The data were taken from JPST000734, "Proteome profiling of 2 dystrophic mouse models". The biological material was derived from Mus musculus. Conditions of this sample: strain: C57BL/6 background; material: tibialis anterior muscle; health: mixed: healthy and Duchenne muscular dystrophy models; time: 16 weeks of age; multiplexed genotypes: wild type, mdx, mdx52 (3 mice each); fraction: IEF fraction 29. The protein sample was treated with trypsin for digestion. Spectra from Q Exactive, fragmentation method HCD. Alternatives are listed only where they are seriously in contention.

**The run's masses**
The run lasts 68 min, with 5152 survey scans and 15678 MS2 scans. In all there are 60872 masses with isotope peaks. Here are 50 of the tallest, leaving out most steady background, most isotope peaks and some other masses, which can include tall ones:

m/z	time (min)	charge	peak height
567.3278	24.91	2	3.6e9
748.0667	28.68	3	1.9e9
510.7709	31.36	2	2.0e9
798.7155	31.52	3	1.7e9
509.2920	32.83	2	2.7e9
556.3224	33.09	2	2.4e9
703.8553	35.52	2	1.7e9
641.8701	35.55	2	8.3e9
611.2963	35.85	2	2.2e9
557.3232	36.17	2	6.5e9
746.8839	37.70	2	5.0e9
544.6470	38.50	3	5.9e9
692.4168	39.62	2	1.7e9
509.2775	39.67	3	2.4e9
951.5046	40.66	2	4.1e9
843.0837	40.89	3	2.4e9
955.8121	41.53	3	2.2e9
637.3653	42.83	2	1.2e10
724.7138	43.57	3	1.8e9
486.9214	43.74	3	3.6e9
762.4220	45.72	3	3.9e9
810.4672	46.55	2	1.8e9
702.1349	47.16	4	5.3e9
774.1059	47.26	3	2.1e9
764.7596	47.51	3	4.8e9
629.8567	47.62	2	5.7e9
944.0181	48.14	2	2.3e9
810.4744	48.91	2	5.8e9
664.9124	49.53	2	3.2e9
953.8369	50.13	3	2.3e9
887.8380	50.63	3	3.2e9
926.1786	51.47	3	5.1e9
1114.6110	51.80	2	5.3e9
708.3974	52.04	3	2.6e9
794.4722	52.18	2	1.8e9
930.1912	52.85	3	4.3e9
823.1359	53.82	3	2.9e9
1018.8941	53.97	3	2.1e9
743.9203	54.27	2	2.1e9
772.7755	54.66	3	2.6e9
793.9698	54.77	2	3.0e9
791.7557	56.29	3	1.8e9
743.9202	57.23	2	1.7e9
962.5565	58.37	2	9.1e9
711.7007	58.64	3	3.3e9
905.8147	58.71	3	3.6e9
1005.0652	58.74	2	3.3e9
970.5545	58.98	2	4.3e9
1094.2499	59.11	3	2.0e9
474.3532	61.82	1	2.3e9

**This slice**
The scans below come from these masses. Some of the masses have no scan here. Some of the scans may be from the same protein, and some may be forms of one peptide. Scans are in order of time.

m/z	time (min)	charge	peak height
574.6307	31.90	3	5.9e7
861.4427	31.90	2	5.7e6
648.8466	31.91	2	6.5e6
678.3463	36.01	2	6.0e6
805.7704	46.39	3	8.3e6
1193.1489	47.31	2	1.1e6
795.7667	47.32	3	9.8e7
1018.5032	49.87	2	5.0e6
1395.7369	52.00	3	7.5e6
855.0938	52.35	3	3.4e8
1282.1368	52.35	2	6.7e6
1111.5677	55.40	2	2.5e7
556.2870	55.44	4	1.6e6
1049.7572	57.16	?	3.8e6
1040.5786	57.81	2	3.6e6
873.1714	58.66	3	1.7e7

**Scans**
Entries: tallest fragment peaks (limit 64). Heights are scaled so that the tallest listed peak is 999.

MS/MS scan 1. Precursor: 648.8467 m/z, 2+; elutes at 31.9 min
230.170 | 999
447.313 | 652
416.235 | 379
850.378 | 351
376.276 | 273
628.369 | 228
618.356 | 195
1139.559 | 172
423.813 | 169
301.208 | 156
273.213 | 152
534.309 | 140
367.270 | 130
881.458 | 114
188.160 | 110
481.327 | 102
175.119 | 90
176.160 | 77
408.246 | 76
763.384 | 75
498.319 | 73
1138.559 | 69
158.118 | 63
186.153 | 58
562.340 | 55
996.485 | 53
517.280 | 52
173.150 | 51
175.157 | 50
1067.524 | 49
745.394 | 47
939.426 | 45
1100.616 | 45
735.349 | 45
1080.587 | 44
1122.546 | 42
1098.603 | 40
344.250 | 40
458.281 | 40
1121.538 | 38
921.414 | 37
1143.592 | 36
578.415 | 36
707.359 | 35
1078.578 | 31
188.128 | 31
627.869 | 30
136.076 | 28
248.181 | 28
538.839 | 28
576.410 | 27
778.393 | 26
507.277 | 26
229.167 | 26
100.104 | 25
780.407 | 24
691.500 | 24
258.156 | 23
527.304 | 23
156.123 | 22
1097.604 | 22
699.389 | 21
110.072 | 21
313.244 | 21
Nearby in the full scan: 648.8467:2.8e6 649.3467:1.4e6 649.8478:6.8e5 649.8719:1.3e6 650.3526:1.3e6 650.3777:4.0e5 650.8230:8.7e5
Proposed sequence: [+229.1629]-ADTW[+31.9898]DAK[+229.1629] (0.90)
Fragment annotation: 230.170 is whole tag; 273.213 is a1+; 301.208 is b1+; 376.276 is y1+; 416.235 is b2+; 447.313 is y2+; 517.280 is b3+; 562.340 is y3+; 707.359 is a4+; 735.349 is b4+; 763.384 is y4-NH3+; 780.407 is y4+; 850.378 is b5+; 881.458 is y5+; 921.414 is b6+; 996.485 is y6+

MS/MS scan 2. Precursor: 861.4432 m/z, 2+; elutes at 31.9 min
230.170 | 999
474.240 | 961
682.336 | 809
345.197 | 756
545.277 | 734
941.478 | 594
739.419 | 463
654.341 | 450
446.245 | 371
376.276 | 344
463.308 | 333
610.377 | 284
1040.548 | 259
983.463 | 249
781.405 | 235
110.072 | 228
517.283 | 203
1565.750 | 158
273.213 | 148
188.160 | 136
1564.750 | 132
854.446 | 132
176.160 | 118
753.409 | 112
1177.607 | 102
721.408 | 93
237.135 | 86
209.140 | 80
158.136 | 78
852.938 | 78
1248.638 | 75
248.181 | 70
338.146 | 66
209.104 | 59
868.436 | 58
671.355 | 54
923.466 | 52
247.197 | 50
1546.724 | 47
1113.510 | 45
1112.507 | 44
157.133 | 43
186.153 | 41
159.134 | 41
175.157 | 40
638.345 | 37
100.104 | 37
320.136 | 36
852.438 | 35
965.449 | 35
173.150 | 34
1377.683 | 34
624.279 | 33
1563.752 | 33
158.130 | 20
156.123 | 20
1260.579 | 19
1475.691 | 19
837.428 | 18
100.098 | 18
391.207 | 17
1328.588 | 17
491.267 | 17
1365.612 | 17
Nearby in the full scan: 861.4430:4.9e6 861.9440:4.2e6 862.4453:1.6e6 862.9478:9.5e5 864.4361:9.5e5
Proposed sequence: [+229.1629]-DEAHVSDEFSK[+229.1629] (0.99)
Fragment annotation: 110.072 is immonium H; 209.104 is int. AH; 209.140 is int. HV-CO; 230.170 is whole tag; 237.135 is int. HV; 320.136 is int. EAH-H2O; 338.146 is int. EAH; 345.197 is b1+; 376.276 is y1+; 391.207 is b5++; 446.245 is a2+; 463.308 is y2+; 474.240 is b2+; 517.283 is a3+; 545.277 is b3+; 610.377 is y3+; 654.341 is a4+; 682.336 is b4+; 721.408 is y4-H2O+; 739.419 is y4+; 753.409 is a5+; 781.405 is b5+; 852.438 is prec-H2O++; 854.446 is y5+; 868.436 is b6+; 923.466 is y6-H2O+; 941.478 is y6+; 965.449 is b7-H2O+; 983.463 is b7+; 1040.548 is y7+; 1112.507 is b8+; 1113.510 is b8+ 13C; 1177.607 is y8+; 1248.638 is y9+; 1328.588 is b10-H2O+; 1377.683 is y10+

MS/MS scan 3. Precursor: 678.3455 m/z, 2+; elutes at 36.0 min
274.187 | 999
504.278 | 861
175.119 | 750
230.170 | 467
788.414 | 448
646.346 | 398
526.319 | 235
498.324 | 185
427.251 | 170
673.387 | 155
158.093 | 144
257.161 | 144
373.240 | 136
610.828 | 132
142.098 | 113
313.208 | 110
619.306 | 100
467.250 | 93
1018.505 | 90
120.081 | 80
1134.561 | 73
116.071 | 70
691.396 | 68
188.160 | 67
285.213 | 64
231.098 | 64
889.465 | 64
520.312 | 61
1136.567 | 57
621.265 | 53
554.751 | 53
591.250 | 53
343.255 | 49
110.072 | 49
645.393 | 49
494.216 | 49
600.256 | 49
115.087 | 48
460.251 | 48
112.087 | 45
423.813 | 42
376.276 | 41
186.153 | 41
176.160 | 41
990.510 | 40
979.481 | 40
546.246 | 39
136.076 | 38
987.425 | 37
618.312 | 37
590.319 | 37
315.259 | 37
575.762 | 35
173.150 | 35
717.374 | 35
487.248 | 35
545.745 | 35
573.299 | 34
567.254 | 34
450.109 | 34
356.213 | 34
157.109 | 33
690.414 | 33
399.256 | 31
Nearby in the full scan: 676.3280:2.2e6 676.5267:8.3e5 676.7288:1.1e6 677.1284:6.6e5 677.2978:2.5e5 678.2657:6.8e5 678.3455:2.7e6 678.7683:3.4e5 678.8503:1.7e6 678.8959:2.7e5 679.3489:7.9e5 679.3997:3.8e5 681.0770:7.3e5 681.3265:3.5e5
Proposed sequence: [+229.1629]-M[+15.9949]NVFN[+0.9840]TEVR (0.99)
Fragment annotation: 112.087 is immonium R-NH3; 120.081 is immonium F; 157.109 is y1-H2O+; 158.093 is y1-NH3+; 175.119 is y1+; 230.170 is whole tag; 231.098 is int. TE; 257.161 is y2-NH3+; 274.187 is y2+; 427.251 is b2-CH4SO+; 487.248 is y4-NH3+; 504.278 is y4+; 526.319 is b3-CH4SO+; 590.319 is b3+; 619.306 is y5+; 646.346 is prec-CH4SO++; 673.387 is b4-CH4SO+; 788.414 is b5-CH4SO+; 889.465 is b6-CH4SO+; 979.481 is y8+; 1018.505 is b7-CH4SO+

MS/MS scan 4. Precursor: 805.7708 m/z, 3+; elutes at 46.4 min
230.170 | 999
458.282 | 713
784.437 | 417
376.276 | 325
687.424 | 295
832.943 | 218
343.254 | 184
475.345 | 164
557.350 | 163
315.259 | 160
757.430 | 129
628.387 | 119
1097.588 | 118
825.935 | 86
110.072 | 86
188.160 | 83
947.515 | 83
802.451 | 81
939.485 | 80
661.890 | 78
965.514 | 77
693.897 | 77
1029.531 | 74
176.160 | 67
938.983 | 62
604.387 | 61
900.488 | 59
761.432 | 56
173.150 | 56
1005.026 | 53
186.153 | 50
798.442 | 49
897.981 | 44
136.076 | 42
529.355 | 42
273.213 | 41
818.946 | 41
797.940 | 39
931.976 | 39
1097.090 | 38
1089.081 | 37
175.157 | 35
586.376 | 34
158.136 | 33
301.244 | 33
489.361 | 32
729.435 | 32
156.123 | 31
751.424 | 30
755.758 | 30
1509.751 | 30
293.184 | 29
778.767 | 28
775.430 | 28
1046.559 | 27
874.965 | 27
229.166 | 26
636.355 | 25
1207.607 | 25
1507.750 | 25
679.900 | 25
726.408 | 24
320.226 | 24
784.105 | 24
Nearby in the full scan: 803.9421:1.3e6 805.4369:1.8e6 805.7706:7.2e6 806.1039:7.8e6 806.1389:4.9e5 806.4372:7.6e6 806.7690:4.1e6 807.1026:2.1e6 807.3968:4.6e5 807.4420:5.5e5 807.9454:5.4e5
Proposed sequence: [+229.1629]-IDVAEE[+14.0157]EK[+229.1629]YDM[+15.9949]EVK[+229.1629] (0.85); something else (0.15)
Fragment annotation: 136.076 is immonium Y; 230.170 is whole tag; 315.259 is a1+; 343.254 is b1+; 376.276 is y1+; 458.282 is b2+; 475.345 is y2+; 529.355 is a3+; 557.350 is b3+; 586.376 is y3-H2O+; 604.387 is y3+; 628.387 is b4+; 636.355 is int. K[+229.1629]YD; 687.424 is y4-CH4SO+; 693.897 is b8++; 729.435 is a5+; 751.424 is y4+; 757.430 is b5+; 775.430 is b9++; 784.437 is prec-CH4SO+++; 802.451 is y5-CH4SO+; 832.943 is b10++; 900.488 is b6+; 965.514 is y6-CH4SO+; 1029.531 is b7+

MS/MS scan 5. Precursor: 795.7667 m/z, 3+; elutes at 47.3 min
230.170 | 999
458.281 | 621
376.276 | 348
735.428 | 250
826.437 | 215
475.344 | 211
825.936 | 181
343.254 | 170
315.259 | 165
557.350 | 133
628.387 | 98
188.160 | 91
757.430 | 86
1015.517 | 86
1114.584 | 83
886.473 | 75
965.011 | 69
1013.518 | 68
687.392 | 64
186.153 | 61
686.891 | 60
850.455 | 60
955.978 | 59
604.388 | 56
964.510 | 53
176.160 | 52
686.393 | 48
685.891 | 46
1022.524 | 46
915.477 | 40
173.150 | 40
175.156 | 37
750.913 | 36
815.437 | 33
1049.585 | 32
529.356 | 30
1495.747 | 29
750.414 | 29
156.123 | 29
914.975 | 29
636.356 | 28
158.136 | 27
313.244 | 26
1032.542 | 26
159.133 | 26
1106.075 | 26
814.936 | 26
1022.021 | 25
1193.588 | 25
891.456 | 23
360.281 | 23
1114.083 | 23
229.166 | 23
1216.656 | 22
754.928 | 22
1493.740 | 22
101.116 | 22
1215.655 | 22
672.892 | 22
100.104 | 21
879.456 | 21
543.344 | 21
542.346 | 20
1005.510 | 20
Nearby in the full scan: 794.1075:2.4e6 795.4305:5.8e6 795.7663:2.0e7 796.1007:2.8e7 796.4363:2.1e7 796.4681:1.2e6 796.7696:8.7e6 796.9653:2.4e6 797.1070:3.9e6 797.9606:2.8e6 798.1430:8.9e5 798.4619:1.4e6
Against scan 4, this peptide measures about 30.01 Da lighter. The peaks in common include that scan's b1+, b2+, b3+, b4+, b5+, y1+, y2+ and y3+.
Proposed sequence: [+229.1629]-IDVAEEEK[+229.1629]YDMEVK[+229.1629] (0.99)
Fragment annotation: 230.170 is whole tag; 315.259 is a1+; 343.254 is b1+; 376.276 is y1+; 458.281 is b2+; 475.344 is y2+; 529.356 is a3+; 557.350 is b3+; 604.388 is y3+; 628.387 is b4+; 636.356 is int. K[+229.1629]YD; 685.891 is y7++; 686.393 is y7++ 13C; 686.891 is b8++; 687.392 is b8++ 13C; 735.428 is y4+; 750.414 is y8++; 750.913 is y8++ 13C; 757.430 is b5+; 814.936 is y9++; 815.437 is y9++ 13C; 825.936 is b10++; 826.437 is b10++ 13C; 850.455 is y5+; 879.456 is y10++; 886.473 is b6+; 891.456 is b11++; 914.975 is y11++; 915.477 is y11++ 13C; 955.978 is b12++; 964.510 is y12++; 965.011 is y12++ 13C; 1005.510 is b13++; 1013.518 is y6+; 1015.517 is b7+; 1022.021 is y13++; 1022.524 is y13++ 13C

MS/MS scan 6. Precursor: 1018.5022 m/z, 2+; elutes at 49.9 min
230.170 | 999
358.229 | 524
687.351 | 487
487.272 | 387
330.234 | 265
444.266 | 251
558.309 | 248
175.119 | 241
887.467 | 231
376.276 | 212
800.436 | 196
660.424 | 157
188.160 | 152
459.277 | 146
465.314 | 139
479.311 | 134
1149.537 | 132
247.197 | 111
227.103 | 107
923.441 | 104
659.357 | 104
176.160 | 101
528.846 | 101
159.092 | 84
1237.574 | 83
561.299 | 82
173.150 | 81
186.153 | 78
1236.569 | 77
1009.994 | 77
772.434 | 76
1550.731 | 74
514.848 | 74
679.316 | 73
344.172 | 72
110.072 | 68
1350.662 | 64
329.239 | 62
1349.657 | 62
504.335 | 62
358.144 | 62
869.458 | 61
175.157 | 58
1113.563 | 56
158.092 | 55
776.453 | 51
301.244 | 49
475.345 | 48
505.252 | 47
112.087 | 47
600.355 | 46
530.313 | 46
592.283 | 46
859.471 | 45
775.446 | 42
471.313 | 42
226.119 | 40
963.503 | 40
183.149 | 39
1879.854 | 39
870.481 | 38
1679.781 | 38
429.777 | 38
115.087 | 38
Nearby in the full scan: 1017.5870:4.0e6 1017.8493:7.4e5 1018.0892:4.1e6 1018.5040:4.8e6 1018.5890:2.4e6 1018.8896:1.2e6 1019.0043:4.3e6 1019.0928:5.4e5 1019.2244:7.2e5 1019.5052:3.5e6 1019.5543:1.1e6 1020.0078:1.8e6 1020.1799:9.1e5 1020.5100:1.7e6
Proposed sequence: [+229.1629]-QEAELSPEMISSGSWR (0.99)
Fragment annotation: 112.087 is immonium R-NH3; 158.092 is y1-NH3+; 159.092 is immonium W; 175.119 is y1+; 227.103 is int. PE; 230.170 is whole tag; 330.234 is a1+; 344.172 is y2-NH3+; 358.144 is int. PEM; 358.229 is b1+; 459.277 is a2+; 487.272 is b2+; 505.252 is y4+; 530.313 is a3+; 558.309 is b3+; 592.283 is y5+; 659.357 is a4+; 679.316 is y6+; 687.351 is b4+; 800.436 is b5+; 859.471 is a6+; 869.458 is b6-H2O+; 887.467 is b6+; 923.441 is y8+; 1009.994 is prec-NH3++; 1113.563 is b8+; 1149.537 is y10+; 1236.569 is y11+; 1237.574 is y11+ 13C; 1349.657 is y12+; 1350.662 is y12+ 13C

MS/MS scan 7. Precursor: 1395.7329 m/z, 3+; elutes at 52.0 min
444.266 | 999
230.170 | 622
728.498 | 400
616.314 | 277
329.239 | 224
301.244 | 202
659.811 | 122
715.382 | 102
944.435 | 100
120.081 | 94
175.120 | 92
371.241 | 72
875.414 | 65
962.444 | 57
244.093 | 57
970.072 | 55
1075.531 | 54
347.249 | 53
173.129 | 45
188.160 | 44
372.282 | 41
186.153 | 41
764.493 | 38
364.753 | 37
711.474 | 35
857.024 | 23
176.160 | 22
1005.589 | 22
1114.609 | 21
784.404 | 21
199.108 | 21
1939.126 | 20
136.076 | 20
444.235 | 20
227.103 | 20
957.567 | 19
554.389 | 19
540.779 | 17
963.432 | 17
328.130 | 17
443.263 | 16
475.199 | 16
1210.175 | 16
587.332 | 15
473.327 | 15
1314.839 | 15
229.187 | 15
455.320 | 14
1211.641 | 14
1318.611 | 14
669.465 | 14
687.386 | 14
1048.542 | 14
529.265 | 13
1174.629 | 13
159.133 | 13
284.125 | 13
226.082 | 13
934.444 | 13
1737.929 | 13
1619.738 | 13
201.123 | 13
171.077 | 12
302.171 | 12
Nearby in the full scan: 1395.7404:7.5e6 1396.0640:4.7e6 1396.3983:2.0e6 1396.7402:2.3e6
Proposed sequence: [+229.1629]-VDGDVC[+57.0215]SLNEFSITGSTYAPEGEVLK[+229.1629]NDK[+229.1629]PVR as its M+1 isotope (0.99)
Fragment annotation: 120.081 is immonium F; 136.076 is immonium Y; 173.129 is int. SL-CO; 175.120 is y1+; 199.108 is int. PE-CO; 201.123 is int. SL; 226.082 is int. NE-H2O; 227.103 is int. PE; 230.170 is whole tag; 244.093 is int. NE; 284.125 is int. PEG; 301.244 is a1+; 302.171 is int. SIT; 329.239 is b1+; 364.753 is y4++; 371.241 is y3+; 444.266 is b2+; 455.320 is int. K[+229.1629]P; 475.199 is int. C[+57.0215]SLN; 554.389 is int. K[+229.1629]PV; 587.332 is int. K[+229.1629]ND; 616.314 is b4+; 687.386 is a5+; 711.474 is y4-NH3+; 715.382 is b5+; 728.498 is y4+; 857.024 is y11++; 875.414 is b6+; 944.435 is b7-H2O+; 957.567 is y6+; 962.444 is b7+; 970.072 is y13++; 1005.589 is y14++; 1075.531 is b8+; 1314.839 is y7+; 1318.611 is b10+; 1939.126 is y13+

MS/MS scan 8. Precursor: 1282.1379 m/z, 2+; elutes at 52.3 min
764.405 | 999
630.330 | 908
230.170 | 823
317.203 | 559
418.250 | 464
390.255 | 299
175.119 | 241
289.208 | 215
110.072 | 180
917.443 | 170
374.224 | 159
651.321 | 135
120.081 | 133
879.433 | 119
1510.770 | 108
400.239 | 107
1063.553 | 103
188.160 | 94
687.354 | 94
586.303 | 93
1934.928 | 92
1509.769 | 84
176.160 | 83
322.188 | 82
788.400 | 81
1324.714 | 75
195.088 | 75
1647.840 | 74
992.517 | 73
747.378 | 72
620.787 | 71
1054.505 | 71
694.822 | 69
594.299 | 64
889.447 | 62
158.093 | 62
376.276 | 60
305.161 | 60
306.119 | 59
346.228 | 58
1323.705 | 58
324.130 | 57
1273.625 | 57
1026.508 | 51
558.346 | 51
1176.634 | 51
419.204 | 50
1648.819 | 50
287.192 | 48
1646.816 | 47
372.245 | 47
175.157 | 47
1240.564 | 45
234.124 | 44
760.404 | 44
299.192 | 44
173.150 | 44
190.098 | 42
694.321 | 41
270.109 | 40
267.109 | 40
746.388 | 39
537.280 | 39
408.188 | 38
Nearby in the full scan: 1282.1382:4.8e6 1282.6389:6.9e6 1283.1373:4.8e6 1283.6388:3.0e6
Proposed sequence: [+229.1629]-STPDGTEHGEFLALDLGGTNFR (0.99)
Fragment annotation: 110.072 is immonium H; 120.081 is immonium F; 158.093 is y1-NH3+; 175.119 is y1+; 195.088 is int. HG; 230.170 is whole tag; 267.109 is int. EH; 270.109 is int. PDG; 289.208 is a1+; 305.161 is y2-NH3+; 306.119 is int. EHG-H2O; 317.203 is b1+; 322.188 is y2+; 324.130 is int. EHG; 390.255 is a2+; 400.239 is b2-H2O+; 418.250 is b2+; 419.204 is y3-NH3+; 537.280 is y4+; 594.299 is y5+; 630.330 is b4+; 651.321 is y6+; 687.354 is b5+; 694.321 is b11++; 694.822 is b11++ 13C; 746.388 is y7-H2O+; 747.378 is y7-NH3+; 760.404 is a6+; 764.405 is y7+; 788.400 is b6+; 879.433 is y8+; 889.447 is a7+; 917.443 is b7+; 992.517 is y9+; 1026.508 is a8+; 1054.505 is b8+; 1063.553 is y10+; 1176.634 is y11+; 1240.564 is b10+; 1273.625 is prec-NH3++; 1323.705 is y12+; 1324.714 is y12+ 13C; 1509.769 is y14+; 1510.770 is y14+ 13C; 1646.816 is y15+

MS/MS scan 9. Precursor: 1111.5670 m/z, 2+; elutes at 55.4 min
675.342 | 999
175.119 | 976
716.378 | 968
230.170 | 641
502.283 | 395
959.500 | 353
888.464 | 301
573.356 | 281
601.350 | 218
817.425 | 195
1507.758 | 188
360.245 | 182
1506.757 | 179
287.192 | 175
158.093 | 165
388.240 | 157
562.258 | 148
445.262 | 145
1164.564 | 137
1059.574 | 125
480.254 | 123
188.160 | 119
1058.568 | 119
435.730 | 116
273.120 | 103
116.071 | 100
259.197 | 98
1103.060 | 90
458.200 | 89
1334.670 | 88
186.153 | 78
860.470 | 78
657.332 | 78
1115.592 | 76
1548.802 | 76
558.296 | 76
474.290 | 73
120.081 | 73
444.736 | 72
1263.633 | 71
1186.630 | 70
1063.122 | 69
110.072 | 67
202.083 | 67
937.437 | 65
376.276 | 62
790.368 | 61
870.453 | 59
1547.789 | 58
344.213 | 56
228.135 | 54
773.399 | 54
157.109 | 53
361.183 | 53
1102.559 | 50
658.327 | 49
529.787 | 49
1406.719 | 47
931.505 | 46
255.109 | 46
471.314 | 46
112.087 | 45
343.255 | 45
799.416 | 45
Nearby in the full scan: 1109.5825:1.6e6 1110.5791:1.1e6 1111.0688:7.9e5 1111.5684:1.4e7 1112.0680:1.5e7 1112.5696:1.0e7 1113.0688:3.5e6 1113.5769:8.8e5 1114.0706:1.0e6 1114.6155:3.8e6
Proposed sequence: [+229.1629]-GTGGVDTAAVGAVFDISNADR (0.99)
Fragment annotation: 112.087 is immonium R-NH3; 120.081 is immonium F; 157.109 is y1-H2O+; 158.093 is y1-NH3+; 175.119 is y1+; 202.083 is int. SN; 228.135 is int. AVG; 230.170 is whole tag; 259.197 is a1+; 273.120 is y2-NH3+; 287.192 is b1+; 360.245 is a2+; 361.183 is y3+; 388.240 is b2+; 445.262 is b3+; 458.200 is y4-NH3+; 474.290 is a4+; 502.283 is b4+; 562.258 is y5+; 573.356 is a5+; 601.350 is b5+; 657.332 is y6-H2O+; 675.342 is y6+; 716.378 is b6+; 790.368 is y7+; 799.416 is b7-H2O+; 817.425 is b7+; 860.470 is a8+; 870.453 is b8-H2O+; 888.464 is b8+; 931.505 is a9+; 937.437 is y8+; 959.500 is b9+; 1058.568 is b10+; 1059.574 is b10+ 13C; 1102.559 is prec-H2O++; 1103.060 is prec-NH3++; 1115.592 is b11+; 1164.564 is y11+; 1186.630 is b12+; 1263.633 is y12+; 1334.670 is y13+; 1506.757 is y15+; 1507.758 is y15+ 13C; 1547.789 is b15+; 1548.802 is b15+ 13C

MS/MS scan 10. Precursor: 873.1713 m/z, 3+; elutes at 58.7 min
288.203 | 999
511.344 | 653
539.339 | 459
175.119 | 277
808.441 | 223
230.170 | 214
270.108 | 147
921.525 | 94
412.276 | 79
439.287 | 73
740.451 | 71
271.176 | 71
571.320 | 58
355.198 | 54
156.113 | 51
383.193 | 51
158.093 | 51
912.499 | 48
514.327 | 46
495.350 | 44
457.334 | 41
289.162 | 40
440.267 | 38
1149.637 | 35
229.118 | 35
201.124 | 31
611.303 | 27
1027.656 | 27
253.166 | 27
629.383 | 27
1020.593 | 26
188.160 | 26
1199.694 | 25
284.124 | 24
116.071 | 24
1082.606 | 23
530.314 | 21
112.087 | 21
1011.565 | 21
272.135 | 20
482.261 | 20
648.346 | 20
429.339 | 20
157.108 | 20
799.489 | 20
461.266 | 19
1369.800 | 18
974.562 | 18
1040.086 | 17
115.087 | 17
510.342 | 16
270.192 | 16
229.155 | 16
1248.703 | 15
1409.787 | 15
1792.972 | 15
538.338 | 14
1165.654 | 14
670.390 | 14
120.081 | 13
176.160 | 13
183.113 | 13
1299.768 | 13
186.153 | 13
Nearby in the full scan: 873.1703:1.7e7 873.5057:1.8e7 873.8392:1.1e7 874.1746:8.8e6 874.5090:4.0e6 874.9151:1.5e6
Proposed sequence: [+229.1629]-D[-18.0106]IVPGDIVEVAVGDK[+229.1629]VPADIR (0.65); [+229.1629]-D[-18.0106]IVPGDIVEVAVGDK[+229.1629]VPADLR (0.25)
Leucine and isoleucine cannot be told apart here.
Fragment annotation (best match): 112.087 is immonium R-NH3; 157.108 is y1-H2O+; 158.093 is y1-NH3+; 175.119 is y1+; 201.124 is int. DI-CO; 229.118 is int. DI; 230.170 is whole tag; 270.108 is int. PGD; 270.192 is y2-H2O+; 271.176 is y2-NH3+; 284.124 is int. PAD; 288.203 is y2+; 383.193 is int. PGDI; 412.276 is a2+; 429.339 is int. K[+229.1629]V-CO; 440.267 is b2+; 457.334 is int. K[+229.1629]V; 482.261 is int. PGDIV; 511.344 is a3+; 514.327 is y7++; 530.314 is int. GDK[+229.1629]; 539.339 is b3+; 571.320 is y5+; 611.303 is int. PGDIVE; 629.383 is int. VGDK[+229.1629]; 670.390 is y6+; 808.441 is b6+; 921.525 is b7+; 974.562 is b15++; 1020.593 is b8+; 1027.656 is y7+; 1040.086 is y18++; 1149.637 is b9+; 1165.654 is b19++; 1199.694 is y9+; 1248.703 is b10+; 1369.800 is y11+

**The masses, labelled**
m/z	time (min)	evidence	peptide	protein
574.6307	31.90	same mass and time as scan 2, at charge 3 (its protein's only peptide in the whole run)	[+229.1629]-DEAHVSDEFSK[+229.1629]	Rtn4 (rests on one peptide)
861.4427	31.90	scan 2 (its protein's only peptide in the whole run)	[+229.1629]-DEAHVSDEFSK[+229.1629]	Rtn4 (rests on one peptide)
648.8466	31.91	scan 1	[+229.1629]-ADTW[+31.9898]DAK[+229.1629]	Trip12
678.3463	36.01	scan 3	[+229.1629]-M[+15.9949]NVFN[+0.9840]TEVR	Atp2a1
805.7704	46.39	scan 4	[+229.1629]-IDVAEE[+14.0157]EK[+229.1629]YDM[+15.9949]EVK[+229.1629]	Tnni2
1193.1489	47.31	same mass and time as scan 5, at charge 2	[+229.1629]-IDVAEEEK[+229.1629]YDMEVK[+229.1629]	Tnni2
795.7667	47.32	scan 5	[+229.1629]-IDVAEEEK[+229.1629]YDMEVK[+229.1629]	Tnni2
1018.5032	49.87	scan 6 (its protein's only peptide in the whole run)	[+229.1629]-QEAELSPEMISSGSWR	Farsa (rests on one peptide)
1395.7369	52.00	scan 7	[+229.1629]-VDGDVC[+57.0215]SLNEFSITGSTYAPEGEVLK[+229.1629]NDK[+229.1629]PVR as its M+1 isotope	Atp2a1
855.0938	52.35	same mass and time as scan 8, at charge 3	[+229.1629]-STPDGTEHGEFLALDLGGTNFR	Hk2
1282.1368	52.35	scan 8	[+229.1629]-STPDGTEHGEFLALDLGGTNFR	Hk2
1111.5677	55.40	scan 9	[+229.1629]-GTGGVDTAAVGAVFDISNADR	Ckm
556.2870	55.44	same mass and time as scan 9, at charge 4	[+229.1629]-GTGGVDTAAVGAVFDISNADR	Ckm
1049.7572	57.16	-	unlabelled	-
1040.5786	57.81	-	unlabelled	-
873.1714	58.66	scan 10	[+229.1629]-D[-18.0106]IVPGDIVEVAVGDK[+229.1629]VPADIR (I or L uncertain)	Atp2a1 (or a close relative)

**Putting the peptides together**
- Scans 3, 7 and 10: 3 peptides of Sarcoplasmic/endoplasmic reticulum calcium ATPase 1 (Atp2a1, Q8R429). These scans cover residues 144-164, 372-403 and 452-460 of its 994 residues. 1 of the peptides could also come from a close relative.